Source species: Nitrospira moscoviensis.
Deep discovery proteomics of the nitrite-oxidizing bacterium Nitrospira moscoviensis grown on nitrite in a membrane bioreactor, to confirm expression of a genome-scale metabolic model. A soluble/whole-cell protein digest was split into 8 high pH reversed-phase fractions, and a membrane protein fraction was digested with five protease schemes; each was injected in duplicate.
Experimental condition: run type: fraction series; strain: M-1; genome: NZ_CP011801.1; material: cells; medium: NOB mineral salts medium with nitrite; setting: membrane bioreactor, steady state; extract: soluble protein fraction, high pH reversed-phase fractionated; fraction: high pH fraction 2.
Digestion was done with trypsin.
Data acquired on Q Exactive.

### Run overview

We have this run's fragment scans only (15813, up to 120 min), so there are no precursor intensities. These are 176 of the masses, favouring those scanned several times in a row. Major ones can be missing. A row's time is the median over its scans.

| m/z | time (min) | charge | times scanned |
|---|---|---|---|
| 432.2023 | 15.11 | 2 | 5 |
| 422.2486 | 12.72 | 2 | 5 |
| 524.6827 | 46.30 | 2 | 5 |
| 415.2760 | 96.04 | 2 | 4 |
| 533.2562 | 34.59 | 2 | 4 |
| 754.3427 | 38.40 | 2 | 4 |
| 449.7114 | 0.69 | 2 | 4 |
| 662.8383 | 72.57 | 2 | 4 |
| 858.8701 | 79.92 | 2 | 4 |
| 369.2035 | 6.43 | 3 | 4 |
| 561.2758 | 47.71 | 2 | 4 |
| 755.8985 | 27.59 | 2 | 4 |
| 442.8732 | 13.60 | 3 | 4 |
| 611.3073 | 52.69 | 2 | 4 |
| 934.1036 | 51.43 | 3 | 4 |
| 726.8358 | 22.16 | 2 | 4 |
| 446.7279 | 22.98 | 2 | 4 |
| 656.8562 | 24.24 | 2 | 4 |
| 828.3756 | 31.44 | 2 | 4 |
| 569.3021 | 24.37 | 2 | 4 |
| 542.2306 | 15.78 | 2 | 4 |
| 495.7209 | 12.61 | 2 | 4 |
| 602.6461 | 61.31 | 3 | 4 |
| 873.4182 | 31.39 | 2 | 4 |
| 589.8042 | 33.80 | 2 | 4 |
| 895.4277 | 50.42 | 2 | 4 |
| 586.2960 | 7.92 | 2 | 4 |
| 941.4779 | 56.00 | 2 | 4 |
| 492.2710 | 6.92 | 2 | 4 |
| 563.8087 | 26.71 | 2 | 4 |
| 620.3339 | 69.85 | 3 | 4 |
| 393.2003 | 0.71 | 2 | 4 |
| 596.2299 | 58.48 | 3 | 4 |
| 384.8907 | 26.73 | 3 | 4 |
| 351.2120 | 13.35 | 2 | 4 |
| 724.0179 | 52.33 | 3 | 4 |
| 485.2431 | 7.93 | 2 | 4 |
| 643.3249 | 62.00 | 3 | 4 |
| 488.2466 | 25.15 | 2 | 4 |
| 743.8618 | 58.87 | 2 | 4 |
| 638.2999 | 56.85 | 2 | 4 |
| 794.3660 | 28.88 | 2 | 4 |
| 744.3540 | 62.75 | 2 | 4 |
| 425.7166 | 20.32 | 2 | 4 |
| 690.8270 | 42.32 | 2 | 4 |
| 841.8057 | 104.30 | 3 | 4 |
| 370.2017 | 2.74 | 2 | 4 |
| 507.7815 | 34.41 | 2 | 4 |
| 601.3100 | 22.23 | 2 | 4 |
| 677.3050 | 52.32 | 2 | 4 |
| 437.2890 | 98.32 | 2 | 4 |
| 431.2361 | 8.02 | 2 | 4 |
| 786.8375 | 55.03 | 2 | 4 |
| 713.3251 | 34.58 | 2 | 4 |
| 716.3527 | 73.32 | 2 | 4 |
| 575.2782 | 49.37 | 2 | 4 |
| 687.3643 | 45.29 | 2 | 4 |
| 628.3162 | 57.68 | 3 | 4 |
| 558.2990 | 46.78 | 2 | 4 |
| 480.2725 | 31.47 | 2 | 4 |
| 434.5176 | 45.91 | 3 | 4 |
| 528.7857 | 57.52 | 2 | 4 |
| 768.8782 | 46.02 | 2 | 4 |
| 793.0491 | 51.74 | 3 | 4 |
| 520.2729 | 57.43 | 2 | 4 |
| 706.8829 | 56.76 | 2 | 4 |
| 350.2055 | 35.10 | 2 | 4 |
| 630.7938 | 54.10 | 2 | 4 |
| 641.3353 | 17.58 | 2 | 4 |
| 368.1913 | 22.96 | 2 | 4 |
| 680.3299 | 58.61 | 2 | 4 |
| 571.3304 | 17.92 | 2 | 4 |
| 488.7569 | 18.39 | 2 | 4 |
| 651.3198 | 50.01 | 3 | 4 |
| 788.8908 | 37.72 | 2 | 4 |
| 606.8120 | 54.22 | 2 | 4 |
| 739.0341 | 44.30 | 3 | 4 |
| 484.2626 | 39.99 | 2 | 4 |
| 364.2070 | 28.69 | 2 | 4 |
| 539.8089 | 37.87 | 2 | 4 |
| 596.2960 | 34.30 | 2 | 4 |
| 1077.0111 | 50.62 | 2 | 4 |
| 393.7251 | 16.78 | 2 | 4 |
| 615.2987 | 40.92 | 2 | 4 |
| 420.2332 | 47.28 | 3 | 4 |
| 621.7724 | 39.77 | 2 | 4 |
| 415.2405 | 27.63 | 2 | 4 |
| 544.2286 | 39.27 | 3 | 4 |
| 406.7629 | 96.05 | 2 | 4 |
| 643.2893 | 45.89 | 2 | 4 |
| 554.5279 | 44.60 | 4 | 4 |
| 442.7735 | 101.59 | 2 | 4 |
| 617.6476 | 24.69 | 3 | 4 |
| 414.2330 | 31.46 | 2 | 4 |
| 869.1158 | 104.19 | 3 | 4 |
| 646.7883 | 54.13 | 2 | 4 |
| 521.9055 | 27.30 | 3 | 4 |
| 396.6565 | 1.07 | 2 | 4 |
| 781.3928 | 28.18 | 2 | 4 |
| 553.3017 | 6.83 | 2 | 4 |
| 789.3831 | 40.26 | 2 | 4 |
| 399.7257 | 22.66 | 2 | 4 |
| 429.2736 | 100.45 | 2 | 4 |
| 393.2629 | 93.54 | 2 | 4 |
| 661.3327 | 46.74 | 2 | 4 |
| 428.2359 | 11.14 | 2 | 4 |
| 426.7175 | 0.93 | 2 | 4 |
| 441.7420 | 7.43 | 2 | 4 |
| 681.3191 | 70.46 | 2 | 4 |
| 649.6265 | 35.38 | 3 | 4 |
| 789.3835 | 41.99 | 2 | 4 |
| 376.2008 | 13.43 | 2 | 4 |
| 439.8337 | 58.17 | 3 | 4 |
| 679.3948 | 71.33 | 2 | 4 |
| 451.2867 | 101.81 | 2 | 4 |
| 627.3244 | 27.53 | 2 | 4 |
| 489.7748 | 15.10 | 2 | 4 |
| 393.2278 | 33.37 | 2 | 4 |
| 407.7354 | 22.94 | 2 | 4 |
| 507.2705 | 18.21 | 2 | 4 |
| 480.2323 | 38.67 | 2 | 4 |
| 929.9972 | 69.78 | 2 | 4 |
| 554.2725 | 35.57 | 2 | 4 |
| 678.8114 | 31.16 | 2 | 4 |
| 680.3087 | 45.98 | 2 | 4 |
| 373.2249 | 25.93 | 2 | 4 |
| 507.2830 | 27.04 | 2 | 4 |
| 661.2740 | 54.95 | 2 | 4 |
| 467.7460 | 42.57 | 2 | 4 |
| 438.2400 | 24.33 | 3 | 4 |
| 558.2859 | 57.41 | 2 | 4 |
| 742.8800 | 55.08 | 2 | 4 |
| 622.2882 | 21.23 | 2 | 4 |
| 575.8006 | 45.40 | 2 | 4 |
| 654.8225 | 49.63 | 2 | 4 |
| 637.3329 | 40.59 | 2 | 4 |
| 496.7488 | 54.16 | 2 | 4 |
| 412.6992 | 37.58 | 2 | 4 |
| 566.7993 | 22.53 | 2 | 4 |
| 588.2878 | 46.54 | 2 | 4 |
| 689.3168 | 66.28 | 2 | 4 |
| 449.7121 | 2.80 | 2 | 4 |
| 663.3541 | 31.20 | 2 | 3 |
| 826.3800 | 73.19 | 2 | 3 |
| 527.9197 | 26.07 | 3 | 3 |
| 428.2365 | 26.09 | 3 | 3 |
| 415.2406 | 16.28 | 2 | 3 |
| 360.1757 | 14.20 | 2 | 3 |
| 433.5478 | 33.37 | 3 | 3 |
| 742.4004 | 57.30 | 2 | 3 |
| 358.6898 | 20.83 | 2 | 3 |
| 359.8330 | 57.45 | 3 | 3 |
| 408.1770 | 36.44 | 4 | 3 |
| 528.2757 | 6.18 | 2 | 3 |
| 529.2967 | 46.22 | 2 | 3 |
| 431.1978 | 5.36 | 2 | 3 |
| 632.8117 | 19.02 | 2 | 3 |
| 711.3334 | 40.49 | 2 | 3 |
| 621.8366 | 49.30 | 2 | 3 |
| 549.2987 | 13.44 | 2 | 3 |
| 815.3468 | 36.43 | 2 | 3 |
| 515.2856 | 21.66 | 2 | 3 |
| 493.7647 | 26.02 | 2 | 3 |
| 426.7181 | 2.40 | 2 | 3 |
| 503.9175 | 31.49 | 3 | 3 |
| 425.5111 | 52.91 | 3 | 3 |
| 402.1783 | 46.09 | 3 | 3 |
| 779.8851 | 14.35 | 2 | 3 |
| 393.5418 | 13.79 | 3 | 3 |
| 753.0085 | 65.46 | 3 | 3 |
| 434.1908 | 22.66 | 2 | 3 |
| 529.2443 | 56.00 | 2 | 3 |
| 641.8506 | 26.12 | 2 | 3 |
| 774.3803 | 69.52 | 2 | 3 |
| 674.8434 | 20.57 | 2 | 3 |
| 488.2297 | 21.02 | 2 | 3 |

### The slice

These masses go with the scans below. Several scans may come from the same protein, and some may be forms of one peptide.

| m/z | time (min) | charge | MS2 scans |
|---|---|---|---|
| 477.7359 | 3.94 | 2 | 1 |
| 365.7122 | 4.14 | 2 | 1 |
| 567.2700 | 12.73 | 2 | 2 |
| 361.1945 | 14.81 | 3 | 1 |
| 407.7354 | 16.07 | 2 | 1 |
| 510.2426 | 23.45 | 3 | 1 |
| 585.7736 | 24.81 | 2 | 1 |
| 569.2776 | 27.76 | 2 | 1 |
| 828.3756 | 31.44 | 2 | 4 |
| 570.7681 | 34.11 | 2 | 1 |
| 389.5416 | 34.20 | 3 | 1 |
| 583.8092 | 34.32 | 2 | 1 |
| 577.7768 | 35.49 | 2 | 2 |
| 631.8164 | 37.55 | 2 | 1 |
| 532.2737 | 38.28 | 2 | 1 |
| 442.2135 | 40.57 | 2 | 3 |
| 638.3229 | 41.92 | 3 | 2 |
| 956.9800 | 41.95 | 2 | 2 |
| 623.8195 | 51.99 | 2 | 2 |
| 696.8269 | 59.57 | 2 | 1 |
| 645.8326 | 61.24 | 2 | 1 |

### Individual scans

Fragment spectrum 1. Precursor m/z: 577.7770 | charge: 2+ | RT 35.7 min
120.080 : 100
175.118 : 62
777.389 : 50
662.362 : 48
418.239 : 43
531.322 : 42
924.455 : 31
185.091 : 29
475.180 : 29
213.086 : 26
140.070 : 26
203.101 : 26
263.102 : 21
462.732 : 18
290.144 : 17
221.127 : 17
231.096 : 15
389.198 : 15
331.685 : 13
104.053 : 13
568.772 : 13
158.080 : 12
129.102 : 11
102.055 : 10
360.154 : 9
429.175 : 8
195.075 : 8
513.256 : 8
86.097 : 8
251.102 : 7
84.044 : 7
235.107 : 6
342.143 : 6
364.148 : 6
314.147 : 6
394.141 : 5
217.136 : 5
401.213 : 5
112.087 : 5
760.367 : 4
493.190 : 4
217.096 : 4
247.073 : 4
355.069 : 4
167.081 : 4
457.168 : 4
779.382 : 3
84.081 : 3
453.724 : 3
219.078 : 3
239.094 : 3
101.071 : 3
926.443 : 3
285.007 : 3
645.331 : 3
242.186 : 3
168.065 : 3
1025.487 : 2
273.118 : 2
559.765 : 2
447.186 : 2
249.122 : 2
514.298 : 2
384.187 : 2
First choice: ETFDMIKDR
Chance of being right: 99%
Fragment matches:
- 84.044: immonium E-H2O
- 84.081: immonium K-NH3
- 86.097: immonium L/I
- 102.055: a_1
- 104.053: immonium M
- 112.087: immonium R-NH3
- 120.080: immonium F
- 175.118: y_1
- 203.101: a_2
- 213.086: b_2-H2O
- 219.078: int. DM-CO
- 221.127: int. TF-CO
- 231.096: b_2
- 235.107: int. FD-CO
- 242.186: int. IK
- 247.073: int. DM
- 249.122: int. TF
- 263.102: int. FD
- 273.118: y_2-NH3
- 290.144: y_2
- 331.685: y_5^2
- 360.154: b_3-H2O
- 364.148: int. TFD
- 389.198: y_6^2
- 394.141: int. FDM
- 401.213: y_3-NH3
- 418.239: y_3
- 453.724: y_7-H2O^2
- 462.732: y_7^2
- 475.180: b_4-H2O
- 493.190: b_4
- 513.256: y_8^2
- 514.298: y_4-NH3
- 531.322: y_4
- 568.772: p-H2O^2
- 645.331: y_5-NH3
- 662.362: y_5
- 760.367: y_6-NH3
- 777.389: y_6
- 924.455: y_7

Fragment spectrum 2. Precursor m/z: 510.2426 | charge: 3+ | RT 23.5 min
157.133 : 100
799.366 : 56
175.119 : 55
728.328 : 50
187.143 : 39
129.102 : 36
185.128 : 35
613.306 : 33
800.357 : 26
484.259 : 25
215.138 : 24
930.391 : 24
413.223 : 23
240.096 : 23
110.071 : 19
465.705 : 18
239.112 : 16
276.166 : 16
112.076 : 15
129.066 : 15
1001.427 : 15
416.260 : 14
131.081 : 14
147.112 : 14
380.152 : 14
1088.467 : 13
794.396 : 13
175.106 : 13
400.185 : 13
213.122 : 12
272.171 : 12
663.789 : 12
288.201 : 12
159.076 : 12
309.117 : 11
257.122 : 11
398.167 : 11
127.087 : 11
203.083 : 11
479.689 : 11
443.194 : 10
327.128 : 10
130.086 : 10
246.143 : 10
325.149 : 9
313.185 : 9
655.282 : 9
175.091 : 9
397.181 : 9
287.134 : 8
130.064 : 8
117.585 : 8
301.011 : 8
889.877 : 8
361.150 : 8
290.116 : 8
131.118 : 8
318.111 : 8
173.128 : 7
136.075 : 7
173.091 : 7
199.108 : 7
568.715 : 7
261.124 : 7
First choice: ALQQSAMADEAHTR
Chance of being right: 99%
Fragment matches:
- 110.071: immonium H
- 131.081: int. SA-CO
- 157.133: a_2
- 159.076: int. SA
- 175.091: int. AM-CO
- 175.119: y_1
- 185.128: b_2
- 203.083: int. AM
- 239.112: int. HT
- 257.122: int. QQ
- 276.166: y_2
- 287.134: int. QSA
- 290.116: int. SAM
- 313.185: b_3
- 318.111: int. MAD
- 361.150: int. SAMA
- 400.185: y_7^2
- 413.223: y_3
- 465.705: y_8^2
- 484.259: y_4
- 613.306: y_5
- 663.789: y_12-H2O^2
- 728.328: y_6
- 799.366: y_7
- 930.391: y_8
- 1001.427: y_9
- 1088.467: y_10

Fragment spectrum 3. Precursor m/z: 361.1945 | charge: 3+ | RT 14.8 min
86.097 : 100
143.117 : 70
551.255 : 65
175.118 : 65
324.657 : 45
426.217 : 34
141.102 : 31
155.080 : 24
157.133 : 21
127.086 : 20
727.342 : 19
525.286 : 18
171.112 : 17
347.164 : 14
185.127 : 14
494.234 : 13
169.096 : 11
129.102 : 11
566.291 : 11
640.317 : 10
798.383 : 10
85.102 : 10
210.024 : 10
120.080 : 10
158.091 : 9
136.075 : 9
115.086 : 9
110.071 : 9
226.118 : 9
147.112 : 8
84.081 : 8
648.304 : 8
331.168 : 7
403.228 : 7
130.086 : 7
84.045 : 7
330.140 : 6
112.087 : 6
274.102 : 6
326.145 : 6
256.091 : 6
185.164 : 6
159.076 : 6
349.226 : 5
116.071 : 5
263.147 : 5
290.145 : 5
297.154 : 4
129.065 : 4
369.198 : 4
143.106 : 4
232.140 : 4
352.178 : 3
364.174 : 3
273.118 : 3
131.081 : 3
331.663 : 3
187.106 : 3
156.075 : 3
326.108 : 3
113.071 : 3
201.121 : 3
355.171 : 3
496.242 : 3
First choice: AVIASDVGGHR
Chance of being right: 99%
Fragment matches:
- 86.097: immonium L/I
- 110.071: immonium H
- 112.087: immonium R-NH3
- 131.081: int. AS-CO
- 143.117: a_2
- 157.133: int. IA-CO
- 158.091: y_1-NH3
- 159.076: int. AS
- 171.112: b_2
- 175.118: y_1
- 185.127: int. IA
- 256.091: int. ASD-H2O
- 263.147: y_5^2
- 274.102: int. ASD
- 355.171: y_7-H2O^2
- 364.174: y_7^2
- 369.198: y_3
- 426.217: y_4
- 525.286: y_5
- 640.317: y_6
- 727.342: y_7
- 798.383: y_8
Probable second peptide in the scan: APGFGDR (2+, m/z 360.18): b_2 169.096, b_3 226.118, y_2 290.145, y_3 347.164, y_4 494.234, y_5 551.255, y_6 648.304

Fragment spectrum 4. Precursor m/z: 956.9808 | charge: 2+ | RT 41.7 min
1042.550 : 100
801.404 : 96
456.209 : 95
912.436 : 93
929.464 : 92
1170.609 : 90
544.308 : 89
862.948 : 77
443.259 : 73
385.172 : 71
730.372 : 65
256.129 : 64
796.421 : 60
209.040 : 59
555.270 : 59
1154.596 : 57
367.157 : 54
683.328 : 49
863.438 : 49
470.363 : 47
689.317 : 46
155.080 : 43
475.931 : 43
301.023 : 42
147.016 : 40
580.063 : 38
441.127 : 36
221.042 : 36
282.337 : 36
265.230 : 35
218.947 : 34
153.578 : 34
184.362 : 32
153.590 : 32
First choice: STPGTEAVQIQAGETGPAAK
Chance of being right: 90%
Fragment matches:
- 256.129: int. TPG
- 385.172: int. PGTE
- 443.259: y_5
- 456.209: int. PGTEA
- 544.308: y_6
- 730.372: y_8
- 801.404: y_9
- 862.948: y_18^2
- 912.436: y_10-NH3
- 929.464: y_10
- 1042.550: y_11
- 1170.609: y_12

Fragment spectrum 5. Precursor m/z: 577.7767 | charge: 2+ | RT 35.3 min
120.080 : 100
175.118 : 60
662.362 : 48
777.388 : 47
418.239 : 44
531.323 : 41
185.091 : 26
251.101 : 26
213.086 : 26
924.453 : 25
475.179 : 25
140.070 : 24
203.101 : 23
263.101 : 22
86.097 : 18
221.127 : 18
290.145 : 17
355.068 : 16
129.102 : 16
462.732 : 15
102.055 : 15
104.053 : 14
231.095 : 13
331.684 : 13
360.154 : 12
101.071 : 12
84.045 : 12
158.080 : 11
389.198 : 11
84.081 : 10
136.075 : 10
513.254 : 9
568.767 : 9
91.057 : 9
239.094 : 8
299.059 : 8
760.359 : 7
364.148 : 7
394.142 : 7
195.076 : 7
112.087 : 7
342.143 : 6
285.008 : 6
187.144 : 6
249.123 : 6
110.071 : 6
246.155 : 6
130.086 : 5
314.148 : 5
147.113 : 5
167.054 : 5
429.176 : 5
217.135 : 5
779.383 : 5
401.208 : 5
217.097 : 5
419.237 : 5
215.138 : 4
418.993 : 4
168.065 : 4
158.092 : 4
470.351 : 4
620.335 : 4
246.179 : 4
The same precursor as scan 1 and at about the same time. Shared peaks include that scan's y_4, y_5, y_5^2, y_6, y_6^2, y_7, y_7^2 and y_8^2.
First choice: ETFDMIKDR
Chance of being right: 99%
Fragment matches:
- 84.045: immonium E-H2O
- 84.081: immonium K-NH3
- 86.097: immonium L/I
- 102.055: a_1
- 104.053: immonium M
- 112.087: immonium R-NH3
- 120.080: immonium F
- 158.092: y_1-NH3
- 175.118: y_1
- 203.101: a_2
- 213.086: b_2-H2O
- 221.127: int. TF-CO
- 231.095: b_2
- 249.123: int. TF
- 263.101: int. FD
- 290.145: y_2
- 331.684: y_5^2
- 360.154: b_3-H2O
- 364.148: int. TFD
- 389.198: y_6^2
- 394.142: int. FDM
- 401.208: y_3-NH3
- 418.239: y_3
- 462.732: y_7^2
- 475.179: b_4-H2O
- 513.254: y_8^2
- 531.323: y_4
- 568.767: p-H2O^2
- 662.362: y_5
- 760.359: y_6-NH3
- 777.388: y_6
- 924.453: y_7

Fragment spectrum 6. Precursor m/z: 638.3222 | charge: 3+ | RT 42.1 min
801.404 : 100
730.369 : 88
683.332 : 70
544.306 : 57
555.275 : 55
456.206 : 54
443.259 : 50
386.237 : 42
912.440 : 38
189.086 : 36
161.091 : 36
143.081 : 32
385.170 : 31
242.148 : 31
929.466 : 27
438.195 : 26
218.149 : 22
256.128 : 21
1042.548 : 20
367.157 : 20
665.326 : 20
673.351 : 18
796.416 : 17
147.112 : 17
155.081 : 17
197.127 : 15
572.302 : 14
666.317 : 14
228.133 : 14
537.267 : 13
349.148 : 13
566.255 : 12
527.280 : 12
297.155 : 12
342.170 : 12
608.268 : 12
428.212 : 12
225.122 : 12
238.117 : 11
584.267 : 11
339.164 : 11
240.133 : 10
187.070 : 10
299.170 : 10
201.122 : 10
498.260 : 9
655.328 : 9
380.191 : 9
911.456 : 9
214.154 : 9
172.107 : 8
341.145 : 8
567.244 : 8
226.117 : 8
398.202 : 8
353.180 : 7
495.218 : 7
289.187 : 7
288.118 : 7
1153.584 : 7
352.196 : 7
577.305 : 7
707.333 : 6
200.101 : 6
Same neutral mass as scan 4, in a different charge state and at about the same time. The peaks in common include that scan's y_5, y_6, y_8, y_9, y_10 and y_11.
First choice: STPGTEAVQIQAGETGPAAK
Chance of being right: 99%
Fragment matches:
- 143.081: int. AA
- 147.112: y_1
- 155.081: int. PG
- 161.091: a_2
- 172.107: int. QA-CO
- 187.070: int. GE
- 189.086: b_2
- 200.101: int. QA
- 201.122: y_2-NH3
- 214.154: int. QI-CO
- 218.149: y_2
- 226.117: int. GPA
- 228.133: int. VQ
- 238.117: int. TPG-H2O
- 240.133: int. PAA
- 242.148: int. QI
- 256.128: int. TPG
- 288.118: int. GTE
- 289.187: y_3
- 297.155: int. GPAA
- 299.170: int. AVQ
- 385.170: int. PGTE
- 386.237: y_4
- 428.212: int. EAVQ
- 443.259: y_5
- 456.206: int. PGTEA
- 527.280: y_6-NH3
- 544.306: y_6
- 555.275: int. PGTEAV
- 673.351: y_7
- 730.369: y_8
- 801.404: y_9
- 911.456: y_10-H2O
- 912.440: y_10-NH3
- 929.466: y_10
- 1042.548: y_11
- 1153.584: y_12-NH3

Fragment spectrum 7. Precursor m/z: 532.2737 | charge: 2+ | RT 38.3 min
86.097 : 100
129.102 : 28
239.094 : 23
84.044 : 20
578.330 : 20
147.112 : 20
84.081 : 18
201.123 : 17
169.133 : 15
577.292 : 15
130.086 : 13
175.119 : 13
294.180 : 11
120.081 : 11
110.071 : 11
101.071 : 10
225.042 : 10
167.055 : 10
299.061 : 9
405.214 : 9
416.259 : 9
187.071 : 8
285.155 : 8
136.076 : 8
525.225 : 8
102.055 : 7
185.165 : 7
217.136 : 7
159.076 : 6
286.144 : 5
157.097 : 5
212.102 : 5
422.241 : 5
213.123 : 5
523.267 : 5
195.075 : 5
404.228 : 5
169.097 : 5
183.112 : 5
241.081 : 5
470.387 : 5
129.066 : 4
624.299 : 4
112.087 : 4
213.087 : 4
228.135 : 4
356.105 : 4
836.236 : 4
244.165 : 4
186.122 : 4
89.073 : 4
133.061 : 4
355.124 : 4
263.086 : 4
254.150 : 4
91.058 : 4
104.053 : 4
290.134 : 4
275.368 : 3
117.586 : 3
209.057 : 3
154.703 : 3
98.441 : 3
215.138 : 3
First choice: QEDIGVQFK
Chance of being right: 98%
Fragment matches:
- 84.044: immonium E-H2O
- 84.081: immonium K-NH3
- 86.097: immonium L/I
- 101.071: a_1
- 102.055: immonium E
- 120.081: immonium F
- 129.102: y_1-H2O
- 130.086: y_1-NH3
- 147.112: y_1
- 241.081: b_2-NH3
- 285.155: int. GVQ
- 294.180: y_2
- 355.124: b_3-H2O
- 356.105: b_3-NH3
- 404.228: y_3-H2O
- 405.214: y_3-NH3
- 422.241: y_3
- 523.267: p-H2O^2
- 525.225: b_5-H2O
- 578.330: y_5
- 624.299: b_6-H2O

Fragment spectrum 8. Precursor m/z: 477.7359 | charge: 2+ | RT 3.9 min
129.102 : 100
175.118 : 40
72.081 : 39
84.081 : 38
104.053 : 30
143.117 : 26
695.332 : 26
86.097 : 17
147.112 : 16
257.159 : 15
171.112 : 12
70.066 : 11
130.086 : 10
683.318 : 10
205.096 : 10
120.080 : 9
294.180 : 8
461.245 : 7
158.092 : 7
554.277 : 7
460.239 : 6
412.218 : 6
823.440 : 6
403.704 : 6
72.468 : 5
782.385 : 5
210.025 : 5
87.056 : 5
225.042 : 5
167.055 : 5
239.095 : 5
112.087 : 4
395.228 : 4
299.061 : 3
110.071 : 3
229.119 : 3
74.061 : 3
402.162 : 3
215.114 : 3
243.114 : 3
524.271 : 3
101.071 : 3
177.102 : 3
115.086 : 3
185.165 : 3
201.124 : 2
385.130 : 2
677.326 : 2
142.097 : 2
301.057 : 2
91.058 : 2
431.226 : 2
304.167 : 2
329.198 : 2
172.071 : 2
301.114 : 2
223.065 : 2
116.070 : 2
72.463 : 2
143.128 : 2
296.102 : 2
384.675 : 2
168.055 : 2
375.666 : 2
First choice: MKGNETFK
Chance of being right: 99%
Fragment matches:
- 74.061: immonium T
- 84.081: immonium K-NH3
- 87.056: immonium N
- 104.053: immonium M
- 120.080: immonium F
- 129.102: y_1-H2O
- 130.086: y_1-NH3
- 147.112: y_1
- 243.114: b_2-NH3
- 294.180: y_2
- 301.114: int. GNE
- 395.228: y_3
- 402.162: int. GNET
- 403.704: y_7-NH3^2
- 412.218: y_7^2
- 524.271: y_4
- 677.326: y_6-H2O
- 695.332: y_6

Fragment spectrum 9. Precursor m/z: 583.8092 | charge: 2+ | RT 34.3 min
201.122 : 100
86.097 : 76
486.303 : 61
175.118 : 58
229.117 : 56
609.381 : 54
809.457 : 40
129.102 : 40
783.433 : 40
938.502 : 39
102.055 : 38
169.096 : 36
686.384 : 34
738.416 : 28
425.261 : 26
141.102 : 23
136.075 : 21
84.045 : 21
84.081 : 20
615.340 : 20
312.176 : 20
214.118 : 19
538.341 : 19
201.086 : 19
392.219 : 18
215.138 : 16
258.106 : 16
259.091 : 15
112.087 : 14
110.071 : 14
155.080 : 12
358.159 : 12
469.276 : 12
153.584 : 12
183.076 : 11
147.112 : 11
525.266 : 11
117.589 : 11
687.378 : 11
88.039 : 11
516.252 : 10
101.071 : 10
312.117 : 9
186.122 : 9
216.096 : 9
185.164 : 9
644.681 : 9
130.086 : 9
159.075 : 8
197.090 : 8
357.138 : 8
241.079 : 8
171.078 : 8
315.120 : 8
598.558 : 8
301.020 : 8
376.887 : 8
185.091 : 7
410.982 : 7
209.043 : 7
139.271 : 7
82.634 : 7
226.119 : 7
First choice: VEEAEALLHR
Chance of being right: 99%
Fragment matches:
- 84.045: immonium E-H2O
- 86.097: immonium L/I
- 102.055: immonium E
- 110.071: immonium H
- 112.087: immonium R-NH3
- 175.118: y_1
- 183.076: int. EA-H2O
- 201.086: int. EA
- 201.122: a_2
- 229.117: b_2
- 241.079: int. EE-H2O
- 259.091: int. EE
- 312.176: y_2
- 358.159: b_3
- 425.261: y_3
- 525.266: y_9-H2O^2
- 538.341: y_4
- 609.381: y_5
- 738.416: y_6
- 809.457: y_7
- 938.502: y_8

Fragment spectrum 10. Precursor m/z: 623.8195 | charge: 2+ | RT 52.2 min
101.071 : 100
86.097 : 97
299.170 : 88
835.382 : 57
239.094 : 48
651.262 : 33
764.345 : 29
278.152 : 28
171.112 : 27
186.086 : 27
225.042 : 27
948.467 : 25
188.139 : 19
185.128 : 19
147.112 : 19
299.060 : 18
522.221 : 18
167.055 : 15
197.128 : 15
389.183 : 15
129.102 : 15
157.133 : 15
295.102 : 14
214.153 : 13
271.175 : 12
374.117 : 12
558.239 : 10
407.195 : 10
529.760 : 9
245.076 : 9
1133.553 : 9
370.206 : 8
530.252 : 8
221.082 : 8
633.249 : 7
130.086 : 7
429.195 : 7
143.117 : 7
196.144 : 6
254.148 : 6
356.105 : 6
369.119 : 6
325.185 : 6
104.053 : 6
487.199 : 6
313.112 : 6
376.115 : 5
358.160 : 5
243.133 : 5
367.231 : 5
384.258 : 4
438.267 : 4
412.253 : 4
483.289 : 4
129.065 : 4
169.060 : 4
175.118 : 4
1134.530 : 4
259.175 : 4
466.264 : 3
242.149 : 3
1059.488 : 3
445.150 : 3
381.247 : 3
First choice: LGQIAIEDEMK
Chance of being right: 99%
Fragment matches:
- 86.097: immonium L/I
- 101.071: immonium Q
- 104.053: immonium M
- 129.102: y_1-H2O
- 130.086: y_1-NH3
- 143.117: a_2
- 147.112: y_1
- 157.133: int. IA-CO
- 171.112: b_2
- 185.128: int. IA
- 186.086: int. GQ
- 214.153: int. QI-CO
- 242.149: int. QI
- 243.133: int. IE
- 245.076: int. ED
- 271.175: a_3
- 278.152: y_2
- 299.170: b_3
- 356.105: int. EDE-H2O
- 358.160: int. IED
- 370.206: int. GQIA
- 374.117: int. EDE
- 376.115: int. DEM
- 384.258: a_4
- 389.183: y_3-H2O
- 407.195: y_3
- 412.253: b_4
- 429.195: int. AIED
- 466.264: b_5-NH3
- 483.289: b_5
- 487.199: int. IEDE
- 522.221: y_4
- 529.760: y_9-H2O^2
- 530.252: y_9-NH3^2
- 633.249: y_5-H2O
- 651.262: y_5
- 764.345: y_6
- 835.382: y_7
- 948.467: y_8
- 1059.488: y_9-NH3
- 1133.553: y_10

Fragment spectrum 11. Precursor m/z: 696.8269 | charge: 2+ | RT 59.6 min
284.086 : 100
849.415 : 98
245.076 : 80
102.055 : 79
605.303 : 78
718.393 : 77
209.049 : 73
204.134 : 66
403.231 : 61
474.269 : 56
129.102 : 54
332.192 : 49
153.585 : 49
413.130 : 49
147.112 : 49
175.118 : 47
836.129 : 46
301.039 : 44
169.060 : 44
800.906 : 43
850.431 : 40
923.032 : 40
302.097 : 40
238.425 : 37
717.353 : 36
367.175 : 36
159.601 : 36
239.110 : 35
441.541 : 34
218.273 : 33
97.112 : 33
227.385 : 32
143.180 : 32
First choice: EGDEIMLMAAQGK
Chance of being right: 99%
Fragment matches:
- 102.055: a_1
- 129.102: y_1-H2O
- 147.112: y_1
- 169.060: b_2-H2O
- 204.134: y_2
- 245.076: int. DE
- 284.086: b_3-H2O
- 302.097: b_3
- 332.192: y_3
- 403.231: y_4
- 413.130: b_4-H2O
- 474.269: y_5
- 605.303: y_6
- 718.393: y_7

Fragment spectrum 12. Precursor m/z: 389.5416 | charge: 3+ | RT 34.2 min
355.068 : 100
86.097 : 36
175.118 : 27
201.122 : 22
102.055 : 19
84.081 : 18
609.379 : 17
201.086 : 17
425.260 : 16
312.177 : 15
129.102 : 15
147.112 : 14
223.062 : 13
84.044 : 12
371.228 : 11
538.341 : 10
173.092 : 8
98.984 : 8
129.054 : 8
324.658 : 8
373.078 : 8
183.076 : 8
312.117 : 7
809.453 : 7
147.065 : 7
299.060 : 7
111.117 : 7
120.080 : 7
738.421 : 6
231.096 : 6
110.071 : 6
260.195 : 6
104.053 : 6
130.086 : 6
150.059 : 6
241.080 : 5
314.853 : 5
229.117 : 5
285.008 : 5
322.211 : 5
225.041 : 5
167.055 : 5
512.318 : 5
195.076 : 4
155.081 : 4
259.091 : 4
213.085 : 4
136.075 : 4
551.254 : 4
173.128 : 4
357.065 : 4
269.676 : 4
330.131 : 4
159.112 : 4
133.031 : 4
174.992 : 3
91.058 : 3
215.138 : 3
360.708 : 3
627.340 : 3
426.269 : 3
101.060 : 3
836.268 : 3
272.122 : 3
The same neutral mass as scan 9, at another charge and at about the same time. Shared peaks include that scan's b_2, y_1, y_2, y_3, y_4, y_5, y_6 and y_7.
First choice: VEEAEALLHR
Chance of being right: 99%
Fragment matches:
- 84.044: immonium E-H2O
- 86.097: immonium L/I
- 102.055: immonium E
- 110.071: immonium H
- 175.118: y_1
- 201.122: a_2
- 229.117: b_2
- 269.676: y_4^2
- 272.122: int. AEA
- 312.117: int. EEA-H2O
- 312.177: y_2
- 330.131: int. EEA
- 360.708: y_6-H2O^2
- 425.260: y_3
- 538.341: y_4
- 609.379: y_5
- 738.421: y_6
- 809.453: y_7

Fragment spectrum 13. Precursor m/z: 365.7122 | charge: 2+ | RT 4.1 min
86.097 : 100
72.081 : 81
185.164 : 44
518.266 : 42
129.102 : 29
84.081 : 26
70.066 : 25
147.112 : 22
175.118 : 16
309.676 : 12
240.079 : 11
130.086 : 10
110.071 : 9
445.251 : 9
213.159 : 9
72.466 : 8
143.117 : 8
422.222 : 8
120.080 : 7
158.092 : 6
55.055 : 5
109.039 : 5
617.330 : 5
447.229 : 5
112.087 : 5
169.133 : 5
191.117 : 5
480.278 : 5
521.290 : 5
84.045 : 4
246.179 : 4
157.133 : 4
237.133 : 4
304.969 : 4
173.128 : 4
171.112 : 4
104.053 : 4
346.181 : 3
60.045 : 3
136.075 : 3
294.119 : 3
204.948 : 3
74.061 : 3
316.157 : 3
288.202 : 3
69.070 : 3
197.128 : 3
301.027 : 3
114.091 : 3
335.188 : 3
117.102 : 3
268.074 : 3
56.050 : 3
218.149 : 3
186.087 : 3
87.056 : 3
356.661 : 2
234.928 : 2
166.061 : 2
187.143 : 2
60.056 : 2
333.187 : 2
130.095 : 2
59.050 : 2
First choice: LVANTGR
Chance of being right: 98%
Fragment matches:
- 72.081: immonium V
- 74.061: immonium T
- 86.097: immonium L/I
- 87.056: immonium N
- 112.087: immonium R-NH3
- 143.117: int. VA-CO
- 158.092: y_1-NH3
- 171.112: int. VA
- 175.118: y_1
- 185.164: a_2
- 186.087: int. AN
- 213.159: b_2
- 316.157: y_3-NH3
- 333.187: y_3
- 447.229: y_4
- 518.266: y_5
- 617.330: y_6

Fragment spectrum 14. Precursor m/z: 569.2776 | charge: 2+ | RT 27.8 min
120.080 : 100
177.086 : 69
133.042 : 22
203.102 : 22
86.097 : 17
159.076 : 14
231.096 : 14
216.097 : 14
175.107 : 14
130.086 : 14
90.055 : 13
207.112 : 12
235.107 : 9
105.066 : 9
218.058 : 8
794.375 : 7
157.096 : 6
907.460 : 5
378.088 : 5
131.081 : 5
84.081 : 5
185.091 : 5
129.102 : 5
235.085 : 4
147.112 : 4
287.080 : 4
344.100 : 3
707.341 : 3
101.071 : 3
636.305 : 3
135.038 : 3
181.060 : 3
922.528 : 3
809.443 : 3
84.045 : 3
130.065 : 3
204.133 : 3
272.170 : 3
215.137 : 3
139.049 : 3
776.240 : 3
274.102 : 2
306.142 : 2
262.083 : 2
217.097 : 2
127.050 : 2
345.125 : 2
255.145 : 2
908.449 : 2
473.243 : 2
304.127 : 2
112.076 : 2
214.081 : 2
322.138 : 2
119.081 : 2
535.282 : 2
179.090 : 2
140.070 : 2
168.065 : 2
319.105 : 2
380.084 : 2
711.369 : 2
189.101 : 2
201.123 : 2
First choice: TELSAYSNPR
Chance of being right: 99%
Fragment matches:
- 84.045: immonium E-H2O
- 86.097: immonium L/I
- 203.102: a_2
- 231.096: b_2
- 255.145: y_2-NH3
- 272.170: y_2
- 473.243: y_4
- 636.305: y_5
- 707.341: y_6
- 794.375: y_7
- 907.460: y_8

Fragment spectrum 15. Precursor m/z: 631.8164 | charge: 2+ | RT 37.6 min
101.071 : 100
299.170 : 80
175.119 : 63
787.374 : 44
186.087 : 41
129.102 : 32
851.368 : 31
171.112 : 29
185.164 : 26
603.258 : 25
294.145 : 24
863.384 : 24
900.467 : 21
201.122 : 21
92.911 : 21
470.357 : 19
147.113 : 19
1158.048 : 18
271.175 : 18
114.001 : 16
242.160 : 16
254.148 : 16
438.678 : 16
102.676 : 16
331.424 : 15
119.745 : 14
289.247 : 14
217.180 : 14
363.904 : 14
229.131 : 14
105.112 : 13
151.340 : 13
Relative to scan 10, this peptide measures about 15.99 Da heavier. Recurring here: that scan's b_2, b_3 and y_1. Shifted by that mass: scan 10's y_2 to 294.145, y_7 to 851.368.
First choice: LGQIAIEDEM(ox)K
Chance of being right: 99%
Fragment matches:
- 101.071: immonium Q
- 129.102: y_1-H2O
- 147.113: y_1
- 171.112: b_2
- 271.175: a_3
- 294.145: y_2
- 299.170: b_3
- 603.258: y_5-CH4SO
- 787.374: y_7-CH4SO
- 851.368: y_7
- 900.467: y_8-CH4SO

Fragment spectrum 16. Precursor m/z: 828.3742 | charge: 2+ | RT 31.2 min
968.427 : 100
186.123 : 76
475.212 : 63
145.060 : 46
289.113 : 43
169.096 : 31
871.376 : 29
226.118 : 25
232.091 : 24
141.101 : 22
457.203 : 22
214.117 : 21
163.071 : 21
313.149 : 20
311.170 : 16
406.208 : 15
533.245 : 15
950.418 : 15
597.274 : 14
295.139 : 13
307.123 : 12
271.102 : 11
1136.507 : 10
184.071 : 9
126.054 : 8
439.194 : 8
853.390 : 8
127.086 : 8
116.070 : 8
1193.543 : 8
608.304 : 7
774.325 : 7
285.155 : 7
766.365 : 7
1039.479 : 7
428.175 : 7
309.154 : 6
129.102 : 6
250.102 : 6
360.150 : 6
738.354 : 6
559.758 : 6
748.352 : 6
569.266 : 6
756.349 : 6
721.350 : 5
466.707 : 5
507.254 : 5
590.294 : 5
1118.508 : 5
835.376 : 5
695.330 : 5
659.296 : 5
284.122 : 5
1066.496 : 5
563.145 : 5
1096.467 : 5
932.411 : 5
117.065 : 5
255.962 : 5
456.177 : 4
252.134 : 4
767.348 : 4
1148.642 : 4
First choice: NVPPPNTTSASDPAGSGS
Chance of being right: 90%
Fragment matches:
- 145.060: y_2-H2O
- 163.071: y_2
- 186.123: a_2
- 214.117: b_2
- 226.118: int. PAG
- 232.091: y_3-H2O
- 250.102: y_3
- 284.122: int. DPA
- 289.113: y_4-H2O
- 295.139: int. PNT-H2O
- 307.123: y_4
- 309.154: int. PPN
- 311.170: b_3
- 313.149: int. PNT
- 360.150: y_5-H2O
- 406.208: int. PPPN
- 457.203: y_6-H2O
- 475.212: y_6
- 507.254: int. PPPNT
- 608.304: int. PPPNTT

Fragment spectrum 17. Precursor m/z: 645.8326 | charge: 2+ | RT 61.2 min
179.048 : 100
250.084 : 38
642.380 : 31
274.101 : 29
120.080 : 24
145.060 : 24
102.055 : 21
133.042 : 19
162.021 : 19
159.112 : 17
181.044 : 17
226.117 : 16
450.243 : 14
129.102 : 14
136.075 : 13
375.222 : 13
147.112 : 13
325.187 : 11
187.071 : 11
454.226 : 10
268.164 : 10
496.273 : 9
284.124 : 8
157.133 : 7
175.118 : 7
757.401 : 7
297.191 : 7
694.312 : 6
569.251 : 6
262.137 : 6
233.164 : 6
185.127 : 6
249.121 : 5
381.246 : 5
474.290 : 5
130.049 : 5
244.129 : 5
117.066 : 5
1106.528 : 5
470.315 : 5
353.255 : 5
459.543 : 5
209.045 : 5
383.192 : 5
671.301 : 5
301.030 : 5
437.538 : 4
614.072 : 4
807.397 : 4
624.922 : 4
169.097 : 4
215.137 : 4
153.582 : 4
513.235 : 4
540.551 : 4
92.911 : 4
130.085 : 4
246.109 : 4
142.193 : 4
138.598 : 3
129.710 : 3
First choice: SGEFLDPAVIDK
Chance of being right: 99%
Fragment matches:
- 102.055: immonium E
- 117.066: a_2
- 120.080: immonium F
- 129.102: y_1-H2O
- 130.085: y_1-NH3
- 145.060: b_2
- 147.112: y_1
- 244.129: y_2-H2O
- 246.109: a_3
- 262.137: y_2
- 268.164: int. PAV
- 274.101: b_3
- 284.124: int. DPA
- 375.222: y_3
- 381.246: int. PAVI
- 383.192: int. DPAV
- 474.290: y_4
- 496.273: int. PAVID
- 642.380: y_6
- 757.401: y_7

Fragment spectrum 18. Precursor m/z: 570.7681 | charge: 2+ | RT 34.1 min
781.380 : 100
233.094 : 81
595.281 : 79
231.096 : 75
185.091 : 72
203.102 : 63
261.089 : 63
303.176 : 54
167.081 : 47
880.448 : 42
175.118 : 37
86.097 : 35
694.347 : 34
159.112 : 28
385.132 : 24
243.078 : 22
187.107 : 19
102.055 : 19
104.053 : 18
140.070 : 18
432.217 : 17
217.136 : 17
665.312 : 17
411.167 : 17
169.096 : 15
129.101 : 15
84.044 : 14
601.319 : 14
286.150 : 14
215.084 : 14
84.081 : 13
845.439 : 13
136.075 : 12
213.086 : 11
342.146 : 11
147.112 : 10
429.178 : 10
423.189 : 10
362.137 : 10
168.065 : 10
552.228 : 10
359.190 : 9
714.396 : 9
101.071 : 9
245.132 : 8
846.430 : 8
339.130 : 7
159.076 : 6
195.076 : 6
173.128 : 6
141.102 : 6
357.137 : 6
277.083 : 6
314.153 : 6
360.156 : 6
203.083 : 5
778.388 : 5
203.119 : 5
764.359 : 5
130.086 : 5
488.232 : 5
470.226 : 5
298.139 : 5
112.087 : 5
First choice: EMVSVYEQR
Chance of being right: 99%
Fragment matches:
- 84.044: immonium E-H2O
- 101.071: immonium Q
- 102.055: a_1
- 104.053: immonium M
- 112.087: immonium R-NH3
- 136.075: immonium Y
- 159.112: int. VS-CO
- 169.096: int. VS-H2O
- 175.118: y_1
- 187.107: int. VS
- 233.094: a_2
- 243.078: b_2-H2O
- 261.089: b_2
- 286.150: y_2-NH3
- 303.176: y_2
- 342.146: b_3-H2O
- 360.156: b_3
- 429.178: b_4-H2O
- 432.217: y_3
- 595.281: y_4
- 694.347: y_5
- 764.359: y_6-NH3
- 781.380: y_6
- 880.448: y_7
Probable second peptide in the scan: TEMILEM(ox)EK (2+, m/z 570.27): y_1 147.112, b_2 231.096, b_3 362.137, y_3 423.189, y_4 552.228, y_5 665.312

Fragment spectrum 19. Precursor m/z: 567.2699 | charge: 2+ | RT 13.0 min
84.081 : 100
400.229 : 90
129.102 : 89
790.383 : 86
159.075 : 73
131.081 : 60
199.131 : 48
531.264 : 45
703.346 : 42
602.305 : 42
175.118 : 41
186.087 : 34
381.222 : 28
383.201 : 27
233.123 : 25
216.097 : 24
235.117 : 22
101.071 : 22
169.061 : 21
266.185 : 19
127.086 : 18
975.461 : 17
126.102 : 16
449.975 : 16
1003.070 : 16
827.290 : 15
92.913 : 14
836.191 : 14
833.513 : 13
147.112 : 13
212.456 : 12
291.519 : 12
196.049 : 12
First choice: SAGQSTAMPQR
Chance of being right: 99%
Fragment matches:
- 101.071: immonium Q
- 131.081: a_2
- 159.075: b_2
- 175.118: y_1
- 186.087: int. GQ
- 216.097: b_3
- 383.201: y_3-NH3
- 400.229: y_3
- 531.264: y_4
- 602.305: y_5
- 703.346: y_6
- 790.383: y_7
- 975.461: y_9

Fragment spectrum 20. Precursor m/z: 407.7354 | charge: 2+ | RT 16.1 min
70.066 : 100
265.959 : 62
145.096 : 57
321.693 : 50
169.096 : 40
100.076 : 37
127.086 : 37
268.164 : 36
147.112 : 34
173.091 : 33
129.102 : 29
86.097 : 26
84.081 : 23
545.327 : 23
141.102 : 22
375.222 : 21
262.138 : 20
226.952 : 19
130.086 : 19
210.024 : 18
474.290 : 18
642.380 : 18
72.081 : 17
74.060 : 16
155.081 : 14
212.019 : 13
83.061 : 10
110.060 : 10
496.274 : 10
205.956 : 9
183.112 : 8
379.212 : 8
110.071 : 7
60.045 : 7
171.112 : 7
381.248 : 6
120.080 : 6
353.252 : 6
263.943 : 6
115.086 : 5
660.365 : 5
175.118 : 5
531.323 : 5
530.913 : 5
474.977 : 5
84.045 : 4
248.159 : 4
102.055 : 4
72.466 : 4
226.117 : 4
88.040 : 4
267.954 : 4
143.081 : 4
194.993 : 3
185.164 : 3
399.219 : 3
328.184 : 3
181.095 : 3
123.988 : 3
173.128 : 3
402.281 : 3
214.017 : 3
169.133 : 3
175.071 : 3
First choice: ATPAVLDK
Chance of being right: 99%
Fragment matches:
- 70.066: immonium P
- 72.081: immonium V
- 74.060: immonium T
- 84.081: immonium K-NH3
- 86.097: immonium L/I
- 88.040: immonium D
- 129.102: y_1-H2O
- 130.086: y_1-NH3
- 141.102: int. PA-CO
- 145.096: a_2
- 147.112: y_1
- 155.081: b_2-H2O
- 169.096: int. PA
- 171.112: int. AV
- 173.091: b_2
- 262.138: y_2
- 268.164: int. PAV
- 321.693: y_6^2
- 328.184: int. VLD
- 375.222: y_3
- 381.248: int. PAVL
- 399.219: p-NH3^2
- 474.290: y_4
- 496.274: int. PAVLD
- 545.327: y_5
- 642.380: y_6

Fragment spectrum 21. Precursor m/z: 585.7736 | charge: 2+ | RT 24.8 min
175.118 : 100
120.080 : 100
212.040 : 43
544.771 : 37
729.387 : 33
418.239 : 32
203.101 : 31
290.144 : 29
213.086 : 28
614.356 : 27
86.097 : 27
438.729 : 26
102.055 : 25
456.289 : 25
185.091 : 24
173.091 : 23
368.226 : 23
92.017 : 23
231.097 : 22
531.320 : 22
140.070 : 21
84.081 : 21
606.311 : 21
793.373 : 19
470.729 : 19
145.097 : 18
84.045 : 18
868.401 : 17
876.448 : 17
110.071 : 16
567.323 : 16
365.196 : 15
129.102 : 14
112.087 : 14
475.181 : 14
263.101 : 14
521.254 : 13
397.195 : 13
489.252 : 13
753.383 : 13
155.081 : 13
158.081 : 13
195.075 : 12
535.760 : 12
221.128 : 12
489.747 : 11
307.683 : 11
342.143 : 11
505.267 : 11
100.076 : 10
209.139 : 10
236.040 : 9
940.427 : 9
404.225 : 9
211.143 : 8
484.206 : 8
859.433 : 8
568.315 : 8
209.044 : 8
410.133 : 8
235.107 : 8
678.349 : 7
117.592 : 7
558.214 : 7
Relative to scan 1, this peptide measures about 15.99 Da heavier. Shared peaks include that scan's b_2, y_1, y_2, y_3 and y_4. Moved by the same mass, divided by the ion's charge: that scan's y_6^2 to 397.195, y_7^2 to 470.729, y_8^2 to 521.254.
First choice: ETFDM(ox)IKDR
Chance of being right: 99%
Fragment matches:
- 84.045: immonium E-H2O
- 84.081: immonium K-NH3
- 86.097: immonium L/I
- 102.055: a_1
- 112.087: immonium R-NH3
- 120.080: immonium F
- 175.118: y_1
- 203.101: a_2
- 213.086: b_2-H2O
- 231.097: b_2
- 235.107: int. FD-CO
- 263.101: int. FD
- 290.144: y_2
- 365.196: y_6-CH4SO^2
- 397.195: y_6^2
- 410.133: int. FDM(ox)
- 418.239: y_3
- 438.729: y_7-CH4SO^2
- 470.729: y_7^2
- 475.181: b_4-H2O
- 489.252: y_8-CH4SO^2
- 521.254: y_8^2
- 531.320: y_4
- 614.356: y_5-CH4SO
- 729.387: y_6-CH4SO
- 876.448: y_7-CH4SO

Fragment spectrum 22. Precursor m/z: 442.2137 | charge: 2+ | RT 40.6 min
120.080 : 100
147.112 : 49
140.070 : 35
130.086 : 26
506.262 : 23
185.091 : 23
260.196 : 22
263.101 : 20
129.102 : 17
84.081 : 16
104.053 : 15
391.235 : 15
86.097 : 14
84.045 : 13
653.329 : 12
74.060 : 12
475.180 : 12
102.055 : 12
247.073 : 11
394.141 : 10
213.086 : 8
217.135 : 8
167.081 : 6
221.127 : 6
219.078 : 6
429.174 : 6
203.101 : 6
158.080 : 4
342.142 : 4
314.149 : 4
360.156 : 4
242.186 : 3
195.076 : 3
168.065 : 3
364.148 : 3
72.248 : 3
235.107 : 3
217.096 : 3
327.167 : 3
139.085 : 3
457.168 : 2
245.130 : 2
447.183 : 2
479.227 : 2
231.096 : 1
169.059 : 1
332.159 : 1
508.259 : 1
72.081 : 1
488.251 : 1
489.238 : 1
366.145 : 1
Against scan 5, the neutral mass is about 271.13 Da lighter. Shared peaks include scan 5's b_2. Moved by the same mass: scan 5's y_3 to 147.112 (y_1 here), y_4 to 260.196 (y_2 here), y_5 to 391.235 (y_3 here), y_6 to 506.262 (y_4 here), y_7 to 653.329 (y_5 here).
First choice: ETFDMIK
Chance of being right: 99%
Fragment matches:
- 74.060: immonium T
- 84.045: immonium E-H2O
- 84.081: immonium K-NH3
- 86.097: immonium L/I
- 102.055: a_1
- 104.053: immonium M
- 120.080: immonium F
- 129.102: y_1-H2O
- 130.086: y_1-NH3
- 147.112: y_1
- 203.101: a_2
- 213.086: b_2-H2O
- 217.135: int. MI-CO
- 219.078: int. DM-CO
- 231.096: b_2
- 235.107: int. FD-CO
- 242.186: y_2-H2O
- 245.130: int. MI
- 247.073: int. DM
- 260.196: y_2
- 263.101: int. FD
- 327.167: y_5^2
- 360.156: b_3-H2O
- 364.148: int. TFD
- 391.235: y_3
- 394.141: int. FDM
- 475.180: b_4-H2O
- 488.251: y_4-H2O
- 489.238: y_4-NH3
- 506.262: y_4
- 653.329: y_5

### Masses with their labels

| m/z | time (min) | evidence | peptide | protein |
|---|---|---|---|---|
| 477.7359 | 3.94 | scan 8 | MKGNETFK | fabH |
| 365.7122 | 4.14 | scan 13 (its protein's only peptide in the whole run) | LVANTGR | Putative HIT-like protein (A0A0K2G8L1) (rests on one peptide) |
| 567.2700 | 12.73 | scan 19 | SAGQSTAMPQR | Glycosyl transferase, group 1 (A0A0K2GFP0) |
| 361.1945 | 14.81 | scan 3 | AVIASDVGGHR | Glycosyl transferase, group 1 (A0A0K2GFP0) |
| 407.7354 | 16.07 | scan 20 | ATPAVLDK | Putative Quinol-cytochrome c reductase, FeS subunit, modulated with PRC-barrel (Modular protein) (A0A0K2G8A8) |
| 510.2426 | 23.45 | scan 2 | ALQQSAMADEAHTR | Uncharacterized protein (A0A0K2GI11) |
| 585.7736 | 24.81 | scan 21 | ETFDM(ox)IKDR | Uncharacterized protein (A0A0K2G8V4) |
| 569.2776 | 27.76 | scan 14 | TELSAYSNPR | gyrA |
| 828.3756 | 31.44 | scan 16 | NVPPPNTTSASDPAGSGS | Putative regulatory protein FmdB zinc ribbon domain-containing protein (A0A0K2G9B5) |
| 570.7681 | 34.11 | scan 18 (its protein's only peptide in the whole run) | EMVSVYEQR | Ribbon-helix-helix protein CopG domain-containing protein (A0A0K2GAV9) (rests on one peptide) |
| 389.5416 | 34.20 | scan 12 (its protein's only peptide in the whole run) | VEEAEALLHR | Asparagine synthetase domain-containing protein (A0A0K2GHW5) (rests on one peptide) |
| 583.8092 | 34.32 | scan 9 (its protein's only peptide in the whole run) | VEEAEALLHR | Asparagine synthetase domain-containing protein (A0A0K2GHW5) (rests on one peptide) |
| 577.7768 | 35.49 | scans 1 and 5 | ETFDMIKDR | Uncharacterized protein (A0A0K2G8V4) |
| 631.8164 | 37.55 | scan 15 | LGQIAIEDEM(ox)K | gyrA |
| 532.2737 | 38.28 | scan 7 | QEDIGVQFK | Putative Quinol-cytochrome c reductase, FeS subunit, modulated with PRC-barrel (Modular protein) (A0A0K2G8A8) |
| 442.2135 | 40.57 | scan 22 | ETFDMIK | Uncharacterized protein (A0A0K2G8V4) |
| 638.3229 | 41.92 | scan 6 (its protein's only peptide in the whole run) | STPGTEAVQIQAGETGPAAK | Putative quinol-cytochrome c reductase, cytochrome b subunit (A0A0K2G9T1) (rests on one peptide) |
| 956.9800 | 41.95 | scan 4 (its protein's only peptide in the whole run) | STPGTEAVQIQAGETGPAAK | Putative quinol-cytochrome c reductase, cytochrome b subunit (A0A0K2G9T1) (rests on one peptide) |
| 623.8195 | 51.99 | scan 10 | LGQIAIEDEMK | gyrA |
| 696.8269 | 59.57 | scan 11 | EGDEIMLMAAQGK | gyrA |
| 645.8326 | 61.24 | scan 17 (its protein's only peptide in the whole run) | SGEFLDPAVIDK | Outer membrane lipoprotein, Slp family (A0A0K2GDN9) (rests on one peptide) |

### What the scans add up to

- Scans 1, 5, 21 and 22: 2 peptides of Uncharacterized protein (NITMOv2_0954, A0A0K2G8V4). These scans cover residues 216-224 of its 229 residues.
- Scans 3 and 19: 2 peptides of Glycosyl transferase, group 1 (NITMOv2_3379, A0A0K2GFP0). These scans cover residues 2-12 and 340-350 of its 431 residues.
- Scans 7 and 20: 2 peptides of Putative Quinol-cytochrome c reductase, FeS subunit, modulated with PRC-barrel (Modular protein) (NITMOv2_0734, A0A0K2G8A8). These scans cover residues 166-174 and 198-205 of its 312 residues.
- Scans 10, 11, 14 and 15: 3 peptides of DNA gyrase subunit A (gyrA, A0A0K2G694). These scans cover residues 7-17, 624-633 and 759-771 of its 824 residues.